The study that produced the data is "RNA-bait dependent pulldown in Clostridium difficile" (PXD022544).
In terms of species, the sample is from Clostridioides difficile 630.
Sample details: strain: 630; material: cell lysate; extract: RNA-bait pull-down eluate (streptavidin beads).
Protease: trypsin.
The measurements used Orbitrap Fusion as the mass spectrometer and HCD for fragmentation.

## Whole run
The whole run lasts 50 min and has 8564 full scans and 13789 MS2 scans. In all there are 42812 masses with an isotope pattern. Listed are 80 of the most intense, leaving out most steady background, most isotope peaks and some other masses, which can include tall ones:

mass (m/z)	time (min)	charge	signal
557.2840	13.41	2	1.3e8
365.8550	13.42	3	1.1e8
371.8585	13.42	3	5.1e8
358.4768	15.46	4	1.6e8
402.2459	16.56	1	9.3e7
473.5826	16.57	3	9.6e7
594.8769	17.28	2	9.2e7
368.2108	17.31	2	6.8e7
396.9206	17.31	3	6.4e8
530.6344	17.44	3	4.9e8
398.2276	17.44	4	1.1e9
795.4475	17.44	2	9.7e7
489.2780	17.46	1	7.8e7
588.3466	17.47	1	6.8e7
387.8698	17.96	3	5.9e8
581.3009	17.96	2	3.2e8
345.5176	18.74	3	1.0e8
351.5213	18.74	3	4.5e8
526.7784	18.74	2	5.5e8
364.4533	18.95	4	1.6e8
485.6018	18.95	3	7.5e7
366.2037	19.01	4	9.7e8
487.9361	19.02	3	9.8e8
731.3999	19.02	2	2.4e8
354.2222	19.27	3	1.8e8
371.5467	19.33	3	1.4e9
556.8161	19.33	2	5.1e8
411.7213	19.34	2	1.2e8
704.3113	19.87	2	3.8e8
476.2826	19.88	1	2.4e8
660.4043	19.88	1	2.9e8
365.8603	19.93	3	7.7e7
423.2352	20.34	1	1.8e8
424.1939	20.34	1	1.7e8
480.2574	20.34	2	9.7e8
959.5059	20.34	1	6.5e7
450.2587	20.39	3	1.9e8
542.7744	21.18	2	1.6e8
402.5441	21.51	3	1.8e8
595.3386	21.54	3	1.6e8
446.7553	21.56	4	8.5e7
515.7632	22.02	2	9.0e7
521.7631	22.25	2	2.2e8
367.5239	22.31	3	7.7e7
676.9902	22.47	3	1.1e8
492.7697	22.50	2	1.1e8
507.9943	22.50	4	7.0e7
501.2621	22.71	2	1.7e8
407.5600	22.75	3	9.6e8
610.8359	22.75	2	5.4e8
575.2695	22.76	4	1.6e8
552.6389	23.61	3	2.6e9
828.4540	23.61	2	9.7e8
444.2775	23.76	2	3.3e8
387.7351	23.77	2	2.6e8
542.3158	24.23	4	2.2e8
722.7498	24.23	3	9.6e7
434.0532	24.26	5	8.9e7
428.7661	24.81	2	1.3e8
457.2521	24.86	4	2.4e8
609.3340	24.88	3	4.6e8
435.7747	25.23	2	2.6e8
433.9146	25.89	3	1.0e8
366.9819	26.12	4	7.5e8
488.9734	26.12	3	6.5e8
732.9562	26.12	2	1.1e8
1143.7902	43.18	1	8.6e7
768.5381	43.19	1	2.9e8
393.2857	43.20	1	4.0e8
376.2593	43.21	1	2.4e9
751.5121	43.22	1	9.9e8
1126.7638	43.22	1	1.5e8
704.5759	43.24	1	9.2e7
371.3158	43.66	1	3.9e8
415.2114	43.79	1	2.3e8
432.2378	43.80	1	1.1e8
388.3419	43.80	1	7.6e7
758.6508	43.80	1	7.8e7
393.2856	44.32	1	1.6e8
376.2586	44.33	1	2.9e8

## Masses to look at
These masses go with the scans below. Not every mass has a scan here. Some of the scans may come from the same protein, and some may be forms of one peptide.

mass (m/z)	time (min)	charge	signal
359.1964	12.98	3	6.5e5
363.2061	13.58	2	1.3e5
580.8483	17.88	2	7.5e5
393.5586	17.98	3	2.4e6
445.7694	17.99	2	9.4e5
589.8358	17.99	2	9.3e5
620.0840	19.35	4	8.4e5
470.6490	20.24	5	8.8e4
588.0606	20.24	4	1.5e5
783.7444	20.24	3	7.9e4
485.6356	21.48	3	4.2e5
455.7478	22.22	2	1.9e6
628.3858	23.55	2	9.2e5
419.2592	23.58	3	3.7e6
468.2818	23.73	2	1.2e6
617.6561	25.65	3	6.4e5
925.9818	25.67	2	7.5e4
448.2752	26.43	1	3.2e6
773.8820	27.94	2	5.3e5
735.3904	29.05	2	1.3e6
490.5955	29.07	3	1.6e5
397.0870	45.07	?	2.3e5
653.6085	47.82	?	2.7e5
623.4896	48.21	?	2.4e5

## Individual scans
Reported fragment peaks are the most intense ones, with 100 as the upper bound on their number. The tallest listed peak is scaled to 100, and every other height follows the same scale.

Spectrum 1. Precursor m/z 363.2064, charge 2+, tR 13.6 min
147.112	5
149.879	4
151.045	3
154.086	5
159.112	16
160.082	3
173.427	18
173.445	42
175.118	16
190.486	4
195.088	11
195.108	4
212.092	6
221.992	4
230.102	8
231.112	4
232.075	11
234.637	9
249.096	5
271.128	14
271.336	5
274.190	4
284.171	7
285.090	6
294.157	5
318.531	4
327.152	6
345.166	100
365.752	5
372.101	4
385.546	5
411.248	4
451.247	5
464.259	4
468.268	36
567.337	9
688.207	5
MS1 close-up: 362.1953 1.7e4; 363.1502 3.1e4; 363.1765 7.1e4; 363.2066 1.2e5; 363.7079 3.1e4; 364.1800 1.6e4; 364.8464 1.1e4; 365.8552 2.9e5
Ions assigned: y1 +R 175.118 | y2 +V 274.190 | y3 +H 411.248 | y4 +G 468.268 | y4(2+) 234.637 | y5 +V 567.337 | y5(2+) 284.171 | y4-17 451.247 | internal-VGH 294.157
Rank 1: ASVGHVR [strong, 85%]
From: DNA topoisomerase 1 (topA, Q18BD6)

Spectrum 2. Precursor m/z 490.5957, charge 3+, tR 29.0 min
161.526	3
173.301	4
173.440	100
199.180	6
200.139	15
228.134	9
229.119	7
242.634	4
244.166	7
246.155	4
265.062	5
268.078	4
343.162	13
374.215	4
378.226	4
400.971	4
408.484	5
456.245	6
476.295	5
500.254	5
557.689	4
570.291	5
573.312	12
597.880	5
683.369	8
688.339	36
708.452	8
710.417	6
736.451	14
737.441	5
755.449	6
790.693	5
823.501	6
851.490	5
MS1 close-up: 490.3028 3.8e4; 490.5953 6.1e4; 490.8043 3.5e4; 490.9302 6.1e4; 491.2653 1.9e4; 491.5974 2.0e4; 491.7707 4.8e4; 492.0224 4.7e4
Ions assigned: y2 +AR 246.155 | y3 +Q 374.215 | y5 +AQ 573.312 | y6 +D 688.339 | b2 +NI 228.134 | b3 +D 343.162 | b4 +I 456.245 | b5 +N 570.291 | b6 +L 683.369 | a2 200.139
Rank 1: NIDINLVDAQQAR [very strong, 99%]
From: DNA topoisomerase 1 (topA, Q18BD6)

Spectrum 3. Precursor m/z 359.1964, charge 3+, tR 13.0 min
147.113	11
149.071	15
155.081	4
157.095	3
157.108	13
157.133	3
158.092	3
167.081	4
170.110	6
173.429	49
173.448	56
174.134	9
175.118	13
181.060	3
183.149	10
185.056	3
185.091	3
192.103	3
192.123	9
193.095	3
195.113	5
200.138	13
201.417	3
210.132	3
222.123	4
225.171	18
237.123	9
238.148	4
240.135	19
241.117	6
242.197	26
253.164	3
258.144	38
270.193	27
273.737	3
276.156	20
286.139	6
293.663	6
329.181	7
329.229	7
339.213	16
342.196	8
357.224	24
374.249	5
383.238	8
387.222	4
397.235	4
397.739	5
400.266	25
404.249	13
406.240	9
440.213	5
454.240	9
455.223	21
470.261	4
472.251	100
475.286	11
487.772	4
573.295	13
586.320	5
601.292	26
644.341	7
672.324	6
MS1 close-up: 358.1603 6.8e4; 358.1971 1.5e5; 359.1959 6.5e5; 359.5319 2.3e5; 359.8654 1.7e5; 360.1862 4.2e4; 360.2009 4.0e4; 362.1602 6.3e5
Ions assigned: y1 +K 147.113 | y2 +E 276.156 | y3 +K 404.249 | y4 +A 475.286 | y4(2+) 238.148 | b2 +RI 270.193 | b3 +S 357.224 | b4 +D 472.251 | b5 +E 601.292 | b6 +A 672.324 | y2-18 258.144 | y3-17 387.222 | y5-18 586.320 | y5-18(2+) 293.663 | b2-17 253.164 | b3-18 339.213 | b3-18(2+) 170.110 | b4-18 454.240 | b4-17 455.223 | a2 242.197 | a3 329.229 | a5 573.295 | internal-AK 200.138 | internal-EAK 329.181
Rank 1: RISDEAKEK [very strong, 99%]
From: DNA topoisomerase 1 (topA, Q18BD6)

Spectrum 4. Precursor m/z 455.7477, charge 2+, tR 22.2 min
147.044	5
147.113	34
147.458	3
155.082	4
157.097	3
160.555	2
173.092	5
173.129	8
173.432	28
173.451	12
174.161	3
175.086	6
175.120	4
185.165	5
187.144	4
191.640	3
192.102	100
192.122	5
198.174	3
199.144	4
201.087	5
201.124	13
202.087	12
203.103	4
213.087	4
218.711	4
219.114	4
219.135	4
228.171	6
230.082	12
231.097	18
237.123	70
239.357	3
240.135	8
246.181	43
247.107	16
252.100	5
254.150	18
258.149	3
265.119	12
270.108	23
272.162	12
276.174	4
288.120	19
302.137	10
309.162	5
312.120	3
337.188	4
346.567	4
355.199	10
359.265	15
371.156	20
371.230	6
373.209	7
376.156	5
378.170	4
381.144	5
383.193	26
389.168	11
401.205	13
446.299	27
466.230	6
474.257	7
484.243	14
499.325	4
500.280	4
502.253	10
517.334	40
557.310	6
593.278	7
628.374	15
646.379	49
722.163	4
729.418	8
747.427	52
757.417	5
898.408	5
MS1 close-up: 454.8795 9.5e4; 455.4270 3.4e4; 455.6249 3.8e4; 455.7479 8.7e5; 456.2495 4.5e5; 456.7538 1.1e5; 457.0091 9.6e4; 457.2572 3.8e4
Ions assigned: y1 +K 147.113 | y2 +V 246.181 | y3 +L 359.265 | y4 +S 446.299 | y5 +A 517.334 | y6 +E 646.379 | y7 +T 747.427 | b2 +YT 265.119 | y2-18 228.171 | y5-18 499.325 | y6-18 628.374 | y7-18 729.418 | b2-18 247.107 | b3-18 376.156 | a2 237.123 | internal-EA-28 173.092 | internal-SL-28 173.129 | internal-EA 201.087 | internal-SL 201.124 | internal-TE-28 203.103 | internal-TE-18 213.087 | internal-TE 231.097 | internal-ASL-18 254.150 | internal-EAS-18 270.108 | internal-ASL 272.162 | internal-EAS 288.120 | internal-TEA 302.137 | internal-ASLV 371.230 | internal-TEAS 389.168 | internal-EASL 401.205
Rank 1: YTEASLVK [very strong, 99%]
From: DNA topoisomerase 1 (topA, Q18BD6)

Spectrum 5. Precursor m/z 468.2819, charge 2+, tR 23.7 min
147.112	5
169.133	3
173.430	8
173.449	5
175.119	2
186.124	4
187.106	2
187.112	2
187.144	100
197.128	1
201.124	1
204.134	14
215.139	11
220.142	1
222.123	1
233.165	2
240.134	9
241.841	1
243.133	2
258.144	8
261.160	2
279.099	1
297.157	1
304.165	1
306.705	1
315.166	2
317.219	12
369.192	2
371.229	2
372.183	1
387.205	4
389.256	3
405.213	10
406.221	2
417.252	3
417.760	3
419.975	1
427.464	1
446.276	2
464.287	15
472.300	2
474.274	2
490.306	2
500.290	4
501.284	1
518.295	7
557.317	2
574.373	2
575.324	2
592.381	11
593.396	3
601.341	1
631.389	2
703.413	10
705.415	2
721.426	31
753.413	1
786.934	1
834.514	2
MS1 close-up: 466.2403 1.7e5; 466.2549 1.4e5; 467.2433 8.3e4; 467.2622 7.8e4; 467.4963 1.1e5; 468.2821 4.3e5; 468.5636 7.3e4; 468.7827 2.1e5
Ions assigned: y1 +K 147.112 | y2 +G 204.134 | y3 +L 317.219 | y4 +F 464.287 | y5 +K 592.381 | y6 +E 721.426 | y7 +I 834.514 | y7(2+) 417.760 | b2 +TI 215.139 | y2-18 186.124 | y2-17 187.106 | y4-18 446.276 | y6-18 703.413 | b2-18 197.128 | b5-18 601.341 | a2 187.144 | internal-FL-28 233.165 | internal-EK-18 240.134 | internal-IE 243.133 | internal-EK 258.144 | internal-FL 261.160 | internal-IEK 371.229 | internal-EKF-18 387.205 | internal-KFL 389.256 | internal-EKF 405.213 | internal-IEKF 518.295
Rank 1: TIEKFLGK [very strong, 99%]
From: DNA topoisomerase 1 (topA, Q18BD6)

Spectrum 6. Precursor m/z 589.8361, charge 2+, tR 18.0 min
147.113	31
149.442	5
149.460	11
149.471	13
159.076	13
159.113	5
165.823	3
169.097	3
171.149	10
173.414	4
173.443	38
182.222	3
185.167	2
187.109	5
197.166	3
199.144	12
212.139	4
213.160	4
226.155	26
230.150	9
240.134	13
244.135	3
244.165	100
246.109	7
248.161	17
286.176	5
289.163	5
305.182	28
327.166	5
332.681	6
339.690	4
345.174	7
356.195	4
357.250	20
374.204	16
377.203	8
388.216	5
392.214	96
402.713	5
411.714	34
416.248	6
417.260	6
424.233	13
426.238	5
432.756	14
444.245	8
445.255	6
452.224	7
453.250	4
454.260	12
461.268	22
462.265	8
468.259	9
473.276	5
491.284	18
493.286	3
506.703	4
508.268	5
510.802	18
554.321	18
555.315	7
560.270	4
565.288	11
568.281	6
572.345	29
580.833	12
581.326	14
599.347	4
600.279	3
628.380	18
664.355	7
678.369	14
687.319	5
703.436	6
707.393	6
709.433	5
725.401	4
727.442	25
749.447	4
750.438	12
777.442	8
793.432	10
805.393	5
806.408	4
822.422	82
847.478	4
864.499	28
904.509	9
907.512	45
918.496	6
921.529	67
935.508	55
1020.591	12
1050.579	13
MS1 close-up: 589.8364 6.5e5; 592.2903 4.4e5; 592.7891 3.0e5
Against scan 1, the neutral mass is about 453.26 Da heavier. Moved by the same mass, divided by the ion's charge: scan 1's y1 to 628.380 (y5 here), y2 to 727.442 (y6 here), y3 to 864.499 (y7 here), y4 to 921.529 (y8 here), y4(2+) to 461.268 (y8(2+) here).
Ions assigned: y1 +K 147.113 | y2 +P 244.165 | y3 +L 357.250 | y5 +RD 628.380 | y6 +V 727.442 | y7 +H 864.499 | y7(2+) 432.756 | y8 +G 921.529 | y8(2+) 461.268 | y9 +V 1020.591 | y9(2+) 510.802 | y10(2+) +S 554.321 | b2 +AS 159.076 | b5 +VGH 452.224 | b7 +VR 707.393 | b8 +D 822.422 | b8(2+) 411.714 | b9 +L 935.508 | b9(2+) 468.259 | y2-18 226.155 | y4-18 454.260 | y6-18 709.433 | y7-17 847.478 | y8-17 904.509 | b3-18 240.134 | b8-17 805.393 | b8-18(2+) 402.713 | b10-17(2+) 508.268 | a3 230.150 | a5 424.233 | a9 907.512 | precursor-18(2+) 580.833 | precursor-17(2+) 581.326 | internal-SV-28 159.113 | internal-SV-18 169.097 | internal-SV 187.109
Rank 1: ASVGHVRDLPK [very strong, 99%]
From: DNA topoisomerase 1 (topA, Q18BD6)

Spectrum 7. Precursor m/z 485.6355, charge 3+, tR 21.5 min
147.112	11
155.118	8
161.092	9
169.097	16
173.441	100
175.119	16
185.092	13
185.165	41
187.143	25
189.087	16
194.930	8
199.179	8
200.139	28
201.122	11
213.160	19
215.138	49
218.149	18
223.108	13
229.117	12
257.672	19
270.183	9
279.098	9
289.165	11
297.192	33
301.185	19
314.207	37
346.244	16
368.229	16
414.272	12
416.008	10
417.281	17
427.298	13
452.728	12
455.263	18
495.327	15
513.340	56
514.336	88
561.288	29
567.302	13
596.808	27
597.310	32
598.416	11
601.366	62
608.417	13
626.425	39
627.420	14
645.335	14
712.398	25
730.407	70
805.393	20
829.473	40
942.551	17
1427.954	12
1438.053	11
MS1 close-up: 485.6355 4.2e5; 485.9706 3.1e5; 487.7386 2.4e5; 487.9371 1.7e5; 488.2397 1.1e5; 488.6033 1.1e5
Ions assigned: y1 +K 147.112 | y2 +A 218.149 | y3 +K 346.244 | y4 +A 417.281 | y5 +P 514.336 | y5(2+) 257.672 | y6 +S 601.366 | y7 +E 730.407 | y8 +V 829.473 | y9 +I 942.551 | b2 +AK 200.139 | b3 +T 301.185 | b4 +L 414.272 | b5 +V 513.340 | b6 +I 626.425 | y2-17 201.122 | y7-18 712.398 | b5-18 495.327 | b6-18 608.417 | internal-PA 169.097 | internal-SP 185.092 | internal-LV-28 185.165 | internal-TL-28 187.143 | internal-LV 213.160 | internal-TL 215.138 | internal-VE 229.117 | internal-PAK 297.192 | internal-TLV 314.207 | internal-PAKA 368.229
Rank 1: AKTLVIVESPAKAK [very strong, 99%]
From: DNA topoisomerase 1 (topA, Q18BD6)

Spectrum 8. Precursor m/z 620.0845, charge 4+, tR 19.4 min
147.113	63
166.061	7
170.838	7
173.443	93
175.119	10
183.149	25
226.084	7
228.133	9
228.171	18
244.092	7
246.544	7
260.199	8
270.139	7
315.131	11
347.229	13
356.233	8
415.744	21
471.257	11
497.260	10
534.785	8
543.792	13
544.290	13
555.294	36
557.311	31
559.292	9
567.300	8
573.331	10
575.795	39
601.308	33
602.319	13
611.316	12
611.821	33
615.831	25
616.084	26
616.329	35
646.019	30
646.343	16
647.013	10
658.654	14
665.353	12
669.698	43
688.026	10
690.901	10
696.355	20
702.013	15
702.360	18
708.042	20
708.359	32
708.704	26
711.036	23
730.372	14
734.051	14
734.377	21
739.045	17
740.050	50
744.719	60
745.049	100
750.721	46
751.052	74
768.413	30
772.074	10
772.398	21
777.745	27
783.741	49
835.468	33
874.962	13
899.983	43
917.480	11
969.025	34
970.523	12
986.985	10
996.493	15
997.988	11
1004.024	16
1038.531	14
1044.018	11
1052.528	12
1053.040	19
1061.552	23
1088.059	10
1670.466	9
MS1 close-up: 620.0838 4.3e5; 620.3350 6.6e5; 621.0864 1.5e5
Ions assigned: y1 +K 147.113 | y2 +I 260.199 | y3 +S 347.229 | y5 +PE 573.331 | y7(2+) +RT 415.744 | y12(2+) 665.353 | y15(2+) +AIR 835.468 | y15(3+) 557.311 | y16(2+) +E 899.983 | y17(3+) +H 646.019 | y18(2+) +A 1004.024 | y18(3+) 669.698 | y19(2+) +D 1061.552 | y19(3+) 708.042 | y20(3+) +Q 750.721 | y21(3+) +V 783.741 | b2 +KV 228.171 | b3 +Q 356.233 | b4 +D 471.257 | b7(3+) +AHE 270.139 | b19(3+) 711.036 | b20(3+) +S 740.050 | b21(3+) +I 777.745 | y19-18(2+) 1052.528 | y19-17(2+) 1053.040 | precursor-17(4+) 615.831 | internal-QDA 315.131 | precursor-17(4+) isotope 616.084 | y20(3+) isotope 751.052
Rank 1: KVQDAHEAIRPTSVDRTPESIK [very strong, 99%]
From: DNA topoisomerase 1 (topA, Q18BD6)

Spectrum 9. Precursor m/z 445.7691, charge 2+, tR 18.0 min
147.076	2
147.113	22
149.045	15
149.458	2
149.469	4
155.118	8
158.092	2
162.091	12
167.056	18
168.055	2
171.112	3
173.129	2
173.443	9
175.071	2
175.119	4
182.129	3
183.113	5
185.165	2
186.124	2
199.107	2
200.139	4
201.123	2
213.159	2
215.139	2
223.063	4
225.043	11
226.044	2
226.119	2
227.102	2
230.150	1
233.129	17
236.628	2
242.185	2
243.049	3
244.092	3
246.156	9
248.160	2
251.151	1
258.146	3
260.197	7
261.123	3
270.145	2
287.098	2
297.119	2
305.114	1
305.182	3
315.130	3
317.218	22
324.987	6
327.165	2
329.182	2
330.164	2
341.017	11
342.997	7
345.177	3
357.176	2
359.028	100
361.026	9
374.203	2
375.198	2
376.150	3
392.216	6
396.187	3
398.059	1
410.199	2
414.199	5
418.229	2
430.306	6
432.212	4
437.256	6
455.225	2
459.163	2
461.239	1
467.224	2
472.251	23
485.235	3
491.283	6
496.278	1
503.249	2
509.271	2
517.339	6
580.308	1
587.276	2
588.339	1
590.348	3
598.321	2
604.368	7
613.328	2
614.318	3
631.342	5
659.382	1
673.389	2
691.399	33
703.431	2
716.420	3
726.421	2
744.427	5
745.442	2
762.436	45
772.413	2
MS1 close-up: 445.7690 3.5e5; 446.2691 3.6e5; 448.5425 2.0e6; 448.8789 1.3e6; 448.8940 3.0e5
Ions assigned: y1 +K 147.113 | y2 +L 260.197 | y3 +G 317.218 | y4 +L 430.306 | y5 +S 517.339 | y6 +S 604.368 | y7 +S 691.399 | y8 +A 762.436 | b2 +KA 200.139 | b4 +SS 374.203 | b5 +S 461.239 | b7 +LG 631.342 | b8 +L 744.427 | y2-18 242.185 | y7-18 673.389 | b2-18 182.129 | b2-17 183.113 | b3-17 270.145 | b4-17 357.176 | b7-18 613.328 | b7-17 614.318 | b8-18 726.421 | precursor-17(2+) 437.256 | internal-SLG 258.146 | internal-SSLG 345.177
Rank 1: KASSSLGLK [very strong, 99%]
From: Endonuclease MutS2 (mutS2, Q189Q3)

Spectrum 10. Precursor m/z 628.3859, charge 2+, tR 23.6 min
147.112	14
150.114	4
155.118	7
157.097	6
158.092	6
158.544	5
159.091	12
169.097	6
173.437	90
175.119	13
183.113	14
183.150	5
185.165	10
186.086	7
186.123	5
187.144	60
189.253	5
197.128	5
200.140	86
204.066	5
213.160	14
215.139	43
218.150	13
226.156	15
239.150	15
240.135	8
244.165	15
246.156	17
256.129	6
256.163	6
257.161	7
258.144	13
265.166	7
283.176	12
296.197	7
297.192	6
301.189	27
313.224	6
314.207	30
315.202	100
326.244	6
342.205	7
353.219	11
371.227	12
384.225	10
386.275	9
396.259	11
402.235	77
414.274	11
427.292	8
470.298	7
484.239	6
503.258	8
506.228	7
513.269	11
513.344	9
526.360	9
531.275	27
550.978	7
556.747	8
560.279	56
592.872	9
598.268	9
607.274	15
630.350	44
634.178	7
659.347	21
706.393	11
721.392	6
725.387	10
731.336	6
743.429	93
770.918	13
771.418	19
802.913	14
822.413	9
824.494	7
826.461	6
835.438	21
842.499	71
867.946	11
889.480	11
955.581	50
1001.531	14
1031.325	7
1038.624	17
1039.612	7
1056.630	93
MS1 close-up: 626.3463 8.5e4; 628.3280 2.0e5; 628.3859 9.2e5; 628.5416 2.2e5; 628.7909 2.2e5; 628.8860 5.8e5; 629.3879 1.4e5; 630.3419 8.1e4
Relative to scan 7, the neutral mass is about 199.13 Da lighter. Shared peaks include that scan's b2, b3, b4, b5, y1 and y2. Moved by the same mass: scan 7's y5 to 315.202 (y3 here), y6 to 402.235 (y4 here), y7 to 531.275 (y5 here), y8 to 630.350 (y6 here), y9 to 743.429 (y7 here).
Ions assigned: y1 +K 147.112 | y2 +A 218.150 | y3 +P 315.202 | y4 +S 402.235 | y5 +E 531.275 | y6 +V 630.350 | y7 +I 743.429 | y8 +V 842.499 | y9 +L 955.581 | y10 +T 1056.630 | y11(2+) +K 592.872 | b2 +AK 200.140 | b3 +T 301.189 | b4 +L 414.274 | b5 +V 513.344 | b10 1038.624 | y3-18 297.192 | y4-18 384.225 | y5-18 513.269 | y8-18 824.494 | y10-17 1039.612 | b2-17 183.113 | b3-18 283.176 | b4-18 396.259 | a4 386.275 | internal-PA 169.097 | internal-LV-28 185.165 | internal-TL-28 187.144 | internal-TL-18 197.128 | internal-LV 213.160 | internal-TL 215.139 | internal-SPA 256.129 | internal-TLV-18 296.197 | internal-TLV 314.207 | internal-LVI 326.244 | internal-IVE 342.205 | internal-TLVI 427.292
Rank 1: AKTLVIVESPAK [very strong, 99%]
From: DNA topoisomerase 1 (topA, Q18BD6)

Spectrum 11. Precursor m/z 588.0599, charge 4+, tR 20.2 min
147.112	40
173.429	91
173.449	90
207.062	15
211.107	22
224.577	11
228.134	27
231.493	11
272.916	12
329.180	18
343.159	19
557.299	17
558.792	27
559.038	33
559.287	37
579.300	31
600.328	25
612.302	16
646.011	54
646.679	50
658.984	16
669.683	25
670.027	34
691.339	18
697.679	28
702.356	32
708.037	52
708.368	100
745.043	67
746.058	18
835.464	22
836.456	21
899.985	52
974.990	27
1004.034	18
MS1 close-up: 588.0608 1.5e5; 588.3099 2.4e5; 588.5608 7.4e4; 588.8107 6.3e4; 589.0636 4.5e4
Relative to scan 8, this peptide measures about 128.10 Da lighter. Recurring here: that scan's y1, y15(2+), y16(2+), y17(3+), y18(2+), y18(3+) and y19(3+). Shifted by that mass: that scan's b3 to 228.134 (b2 here), b4 to 343.159 (b3 here).
Ions assigned: y1 +K 147.112 | y15(2+) 835.464 | y16(2+) +E 899.985 | y16(3+) 600.328 | y17(3+) +H 646.011 | y18(2+) +A 1004.034 | y18(3+) 669.683 | y19(3+) +D 708.037 | b2 +VQ 228.134 | b3 +D 343.159 | b10(2+) 559.287 | y6-17(2+) 329.180 | y10-18(2+) 557.299 | b2-17 211.107 | y19(3+) isotope 708.368
Rank 1: VQDAHEAIRPTSVDRTPESIK [strong, 90%]
From: DNA topoisomerase 1 (topA, Q18BD6)

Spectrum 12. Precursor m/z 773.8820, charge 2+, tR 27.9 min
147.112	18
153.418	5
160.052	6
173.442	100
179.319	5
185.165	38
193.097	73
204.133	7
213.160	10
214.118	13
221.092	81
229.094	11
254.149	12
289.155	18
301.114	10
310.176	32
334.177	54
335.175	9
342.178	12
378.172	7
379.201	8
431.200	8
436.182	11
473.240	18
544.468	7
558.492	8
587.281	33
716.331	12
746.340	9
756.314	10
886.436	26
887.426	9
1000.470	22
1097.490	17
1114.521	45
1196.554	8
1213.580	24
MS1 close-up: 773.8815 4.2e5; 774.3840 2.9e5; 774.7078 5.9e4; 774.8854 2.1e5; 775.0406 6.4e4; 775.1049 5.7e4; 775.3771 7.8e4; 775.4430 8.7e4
Ions assigned: y1 +K 147.112 | y2 +Y 310.176 | y3 +Y 473.240 | y4 +N 587.281 | y5 +E 716.331 | y7 +LG 886.436 | y8 +N 1000.470 | y9 +N 1114.521 | y10 +V 1213.580 | b2 +GY 221.092 | b3 +I 334.177 | y6-17 756.314 | y6-18(2+) 378.172 | y9-17 1097.490 | y10-17 1196.554 | a2 193.097 | internal-IV-28 185.165 | internal-IV 213.160 | internal-VN 214.118 | internal-NN 229.094 | internal-GEN 301.114 | internal-NNL 342.178
Rank 1: GYIVNNLGENYYK [very strong, 99%]
From: DNA topoisomerase 1 (topA, Q18BD6)

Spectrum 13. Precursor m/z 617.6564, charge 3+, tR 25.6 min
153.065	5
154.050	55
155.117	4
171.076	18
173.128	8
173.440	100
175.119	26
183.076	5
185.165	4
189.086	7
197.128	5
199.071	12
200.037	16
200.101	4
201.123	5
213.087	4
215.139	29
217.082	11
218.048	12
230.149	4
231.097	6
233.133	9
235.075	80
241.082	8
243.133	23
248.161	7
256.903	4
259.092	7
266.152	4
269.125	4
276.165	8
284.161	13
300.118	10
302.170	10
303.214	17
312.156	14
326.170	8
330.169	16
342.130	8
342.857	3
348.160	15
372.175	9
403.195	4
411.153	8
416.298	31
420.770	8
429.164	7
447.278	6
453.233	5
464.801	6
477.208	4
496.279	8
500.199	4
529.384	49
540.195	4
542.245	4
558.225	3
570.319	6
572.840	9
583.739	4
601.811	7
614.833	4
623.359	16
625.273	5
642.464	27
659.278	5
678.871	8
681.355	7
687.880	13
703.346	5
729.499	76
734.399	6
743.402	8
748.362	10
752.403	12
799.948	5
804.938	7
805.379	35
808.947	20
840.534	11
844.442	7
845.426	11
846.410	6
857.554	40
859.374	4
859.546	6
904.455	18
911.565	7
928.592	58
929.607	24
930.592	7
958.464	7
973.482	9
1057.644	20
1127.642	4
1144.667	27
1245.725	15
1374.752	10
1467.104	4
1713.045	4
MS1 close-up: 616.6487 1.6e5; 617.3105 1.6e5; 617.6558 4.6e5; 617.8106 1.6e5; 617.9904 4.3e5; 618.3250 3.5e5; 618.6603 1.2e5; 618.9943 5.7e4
Ions assigned: y1 +R 175.119 | y2 +K 303.214 | y3 +I 416.298 | y4 +I 529.384 | y5 +I 642.464 | y6 +S 729.499 | y7 +Q 857.554 | y8 +A 928.592 | y8(2+) 464.801 | y9 +E 1057.644 | y10 +S 1144.667 | y10(2+) 572.840 | y11 +T 1245.725 | y11(2+) 623.359 | y12 +E 1374.752 | y12(2+) 687.880 | y13(2+) +E 752.403 | y14(2+) +L 808.947 | b2 +SM[Oxidation] 235.075 | b3 +L 348.160 | b4 +E 477.208 | y7-17 840.534 | y7-17(2+) 420.770 | y8-17 911.565 | y10-17 1127.642 | y12-18(2+) 678.871 | y13-18(2+) 743.402 | y14-18(2+) 799.948 | b2-64 171.076 | b3-64 284.161 | b5-64 542.245 | b8-64 859.374 | internal-SI-28 173.128 | internal-TS 189.086 | internal-SE-18 199.071 | internal-AQ 200.101 | internal-SI 201.123 | internal-ET-18 213.087 | internal-LE-28 215.139 | internal-SE 217.082 | internal-ET 231.097 | internal-EE-18 241.082 | internal-LE 243.133 | internal-EE 259.092 | internal-LEE 372.175
Rank 1: SM[Oxidation]LEETSEAQSIIIKR [very strong, 99%]
From: Endonuclease MutS2 (mutS2, Q189Q3)

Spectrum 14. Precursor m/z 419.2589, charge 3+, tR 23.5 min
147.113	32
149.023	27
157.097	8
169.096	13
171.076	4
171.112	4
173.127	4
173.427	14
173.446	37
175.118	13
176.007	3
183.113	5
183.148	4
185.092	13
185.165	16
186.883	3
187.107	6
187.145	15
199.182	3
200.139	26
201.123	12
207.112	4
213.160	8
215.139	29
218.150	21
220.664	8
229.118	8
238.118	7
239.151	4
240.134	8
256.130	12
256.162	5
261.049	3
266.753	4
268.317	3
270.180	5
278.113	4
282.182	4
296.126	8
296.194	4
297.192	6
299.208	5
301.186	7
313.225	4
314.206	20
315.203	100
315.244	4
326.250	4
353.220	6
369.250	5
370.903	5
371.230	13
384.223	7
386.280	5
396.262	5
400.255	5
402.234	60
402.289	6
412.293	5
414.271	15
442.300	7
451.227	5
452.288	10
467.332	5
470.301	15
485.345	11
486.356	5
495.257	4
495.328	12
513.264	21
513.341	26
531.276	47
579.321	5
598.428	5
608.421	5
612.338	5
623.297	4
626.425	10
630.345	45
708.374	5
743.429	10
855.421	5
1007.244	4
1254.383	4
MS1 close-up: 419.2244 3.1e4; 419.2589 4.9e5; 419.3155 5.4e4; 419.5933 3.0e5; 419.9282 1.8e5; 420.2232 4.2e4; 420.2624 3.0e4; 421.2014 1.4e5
Same neutral mass as scan 10, at another charge and at about the same time. The peaks in common include scan 10's b5, y1, y2, y3, y4, y5, y6 and y7.
Ions assigned: y1 +K 147.113 | y2 +A 218.150 | y3 +P 315.203 | y4 +S 402.234 | y5 +E 531.276 | y6 +V 630.345 | y7 +I 743.429 | b2 +AK 200.139 | b3 +T 301.186 | b4 +L 414.271 | b5 +V 513.341 | b6 +I 626.425 | y2-17 201.123 | y3-18 297.192 | y4-18 384.223 | y5-18 513.264 | y6-18 612.338 | b2-17 183.113 | b4-18 396.262 | b5-18 495.328 | a5 485.345 | a6 598.428 | internal-SP-28 157.097 | internal-PA 169.096 | internal-SP 185.092 | internal-LV-28 185.165 | internal-TL-28 187.145 | internal-LV 213.160 | internal-TL 215.139 | internal-VE 229.118 | internal-SPA-18 238.118 | internal-SPA 256.130 | internal-TLV-18 296.194 | internal-TLV 314.206 | internal-KTLV 442.300
Rank 1: AKTLVIVESPAK [very strong, 99%]
From: DNA topoisomerase 1 (topA, Q18BD6)

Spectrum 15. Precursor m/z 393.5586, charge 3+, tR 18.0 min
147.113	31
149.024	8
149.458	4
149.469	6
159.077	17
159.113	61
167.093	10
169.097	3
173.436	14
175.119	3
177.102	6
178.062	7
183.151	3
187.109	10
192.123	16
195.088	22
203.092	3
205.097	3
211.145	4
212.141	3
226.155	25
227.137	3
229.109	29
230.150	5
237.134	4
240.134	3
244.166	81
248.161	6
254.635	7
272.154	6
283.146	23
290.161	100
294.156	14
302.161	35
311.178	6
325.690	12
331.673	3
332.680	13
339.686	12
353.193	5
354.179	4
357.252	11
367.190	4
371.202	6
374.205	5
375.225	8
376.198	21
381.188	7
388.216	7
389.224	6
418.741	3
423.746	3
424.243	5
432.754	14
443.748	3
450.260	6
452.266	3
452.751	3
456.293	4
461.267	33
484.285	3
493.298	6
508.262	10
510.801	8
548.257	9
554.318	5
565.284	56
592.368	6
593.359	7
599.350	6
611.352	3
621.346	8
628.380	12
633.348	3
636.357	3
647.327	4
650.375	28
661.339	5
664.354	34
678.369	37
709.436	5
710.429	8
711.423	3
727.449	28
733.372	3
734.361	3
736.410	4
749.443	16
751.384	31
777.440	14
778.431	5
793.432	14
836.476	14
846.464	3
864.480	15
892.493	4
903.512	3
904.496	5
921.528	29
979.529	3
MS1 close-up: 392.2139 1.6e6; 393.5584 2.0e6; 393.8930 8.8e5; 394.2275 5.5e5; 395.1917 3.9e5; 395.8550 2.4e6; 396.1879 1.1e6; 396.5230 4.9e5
Same neutral mass as scan 6, at another charge and at about the same time. Recurring here: scan 6's y3, y5, y6, y7(2+), y8, y8(2+), y9(2+) and y10(2+).
Ions assigned: y1 +K 147.113 | y2 +P 244.166 | y3 +L 357.252 | y5 +RD 628.380 | y6 +V 727.449 | y7(2+) +H 432.754 | y8 +G 921.528 | y8(2+) 461.267 | y9(2+) +V 510.801 | y10(2+) +S 554.318 | b2 +AS 159.077 | y2-18 226.155 | y2-17 227.137 | y5-17 611.352 | y6-18 709.436 | y7-18(2+) 423.746 | y7-17(2+) 424.243 | y8-18 903.512 | y8-17 904.496 | y8-18(2+) 452.266 | y8-17(2+) 452.751 | b3-18 240.134 | a3 230.150 | internal-VGH 294.156 | internal-VRD 371.202 | internal-SVGH 381.188 | internal-GHVR 450.260 | internal-VRDL 484.285 | internal-HVRD 508.262
Rank 1: ASVGHVRDLPK [very strong, 99%]
From: DNA topoisomerase 1 (topA, Q18BD6)

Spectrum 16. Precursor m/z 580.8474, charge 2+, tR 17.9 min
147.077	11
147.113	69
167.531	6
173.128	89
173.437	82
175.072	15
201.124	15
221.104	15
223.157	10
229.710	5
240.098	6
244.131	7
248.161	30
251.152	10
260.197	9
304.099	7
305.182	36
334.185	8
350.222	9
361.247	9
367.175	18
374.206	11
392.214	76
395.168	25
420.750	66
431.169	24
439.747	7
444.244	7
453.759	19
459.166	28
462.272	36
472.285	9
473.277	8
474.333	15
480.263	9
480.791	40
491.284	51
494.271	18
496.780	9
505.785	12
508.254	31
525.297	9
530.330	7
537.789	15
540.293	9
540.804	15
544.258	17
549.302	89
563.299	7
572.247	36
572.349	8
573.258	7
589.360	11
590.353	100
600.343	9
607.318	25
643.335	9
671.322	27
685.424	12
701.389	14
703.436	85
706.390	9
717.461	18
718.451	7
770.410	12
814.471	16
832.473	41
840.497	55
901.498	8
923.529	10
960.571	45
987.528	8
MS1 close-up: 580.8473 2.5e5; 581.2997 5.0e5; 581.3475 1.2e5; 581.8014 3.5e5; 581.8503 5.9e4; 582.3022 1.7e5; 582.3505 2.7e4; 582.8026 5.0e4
Ions assigned: y1 +K 147.113 | y2 +L 260.197 | y3 +T 361.247 | y4 +I 474.333 | y5 +D 589.360 | y6 +K 717.461 | y7 +D 832.473 | y8 +K 960.571 | y8(2+) 480.791 | y9(2+) +V 530.330 | b2 +TV 201.124 | b4 +KD 444.244 | b5 +K 572.349 | b8 +DIT 901.498 | y6-18(2+) 350.222 | y7-18 814.471 | y8-17(2+) 472.285 | b7-17(2+) 392.214 | a2 173.128
Rank 1: TVKDKDITLK [very strong, 99%]
From: DNA topoisomerase 1 (topA, Q18BD6)
Likely also present: SSM[Oxidation]HLVVSGTK [z=2] - b2 175.072 | y2 248.161 | y3 305.182 | b4 459.166 | y5 491.284 | y6 590.353 | b6 671.322 | y7 703.436 | y8 840.497 | y9 987.528

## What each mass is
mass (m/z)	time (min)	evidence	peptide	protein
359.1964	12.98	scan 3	RISDEAKEK	topA
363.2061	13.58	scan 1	ASVGHVR	topA
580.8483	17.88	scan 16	TVKDKDITLK	topA
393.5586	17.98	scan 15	ASVGHVRDLPK	topA
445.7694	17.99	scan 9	KASSSLGLK	mutS2
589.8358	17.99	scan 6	ASVGHVRDLPK	topA
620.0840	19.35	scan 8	KVQDAHEAIRPTSVDRTPESIK	topA
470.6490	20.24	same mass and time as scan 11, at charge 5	VQDAHEAIRPTSVDRTPESIK	topA
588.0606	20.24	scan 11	VQDAHEAIRPTSVDRTPESIK	topA
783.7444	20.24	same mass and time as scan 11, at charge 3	VQDAHEAIRPTSVDRTPESIK	topA
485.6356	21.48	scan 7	AKTLVIVESPAKAK	topA
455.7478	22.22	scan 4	YTEASLVK	topA
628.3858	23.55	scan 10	AKTLVIVESPAK	topA
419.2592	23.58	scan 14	AKTLVIVESPAK	topA
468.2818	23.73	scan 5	TIEKFLGK	topA
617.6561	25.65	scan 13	SM[Oxidation]LEETSEAQSIIIKR	mutS2
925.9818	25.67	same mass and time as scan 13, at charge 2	SM[Oxidation]LEETSEAQSIIIKR	mutS2
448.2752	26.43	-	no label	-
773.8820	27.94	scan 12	GYIVNNLGENYYK	topA
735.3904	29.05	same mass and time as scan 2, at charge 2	NIDINLVDAQQAR	topA
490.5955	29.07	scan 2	NIDINLVDAQQAR	topA
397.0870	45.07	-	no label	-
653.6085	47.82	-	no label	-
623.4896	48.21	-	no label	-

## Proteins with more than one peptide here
- Scans 1, 2, 3, 4, 5, 6, 7, 8, 10, 11, 12, 14, 15 and 16: 12 peptides of DNA topoisomerase 1 (topA, Q18BD6). These scans cover residues 2-23, 30-40, 128-140, 200-209, 307-315, 318-330, 343-364 and 459-466 of its 695 residues.
- Scans 9 and 13: 2 peptides of Endonuclease MutS2 (mutS2, Q189Q3). These scans cover residues 21-29 and 45-60 of its 792 residues.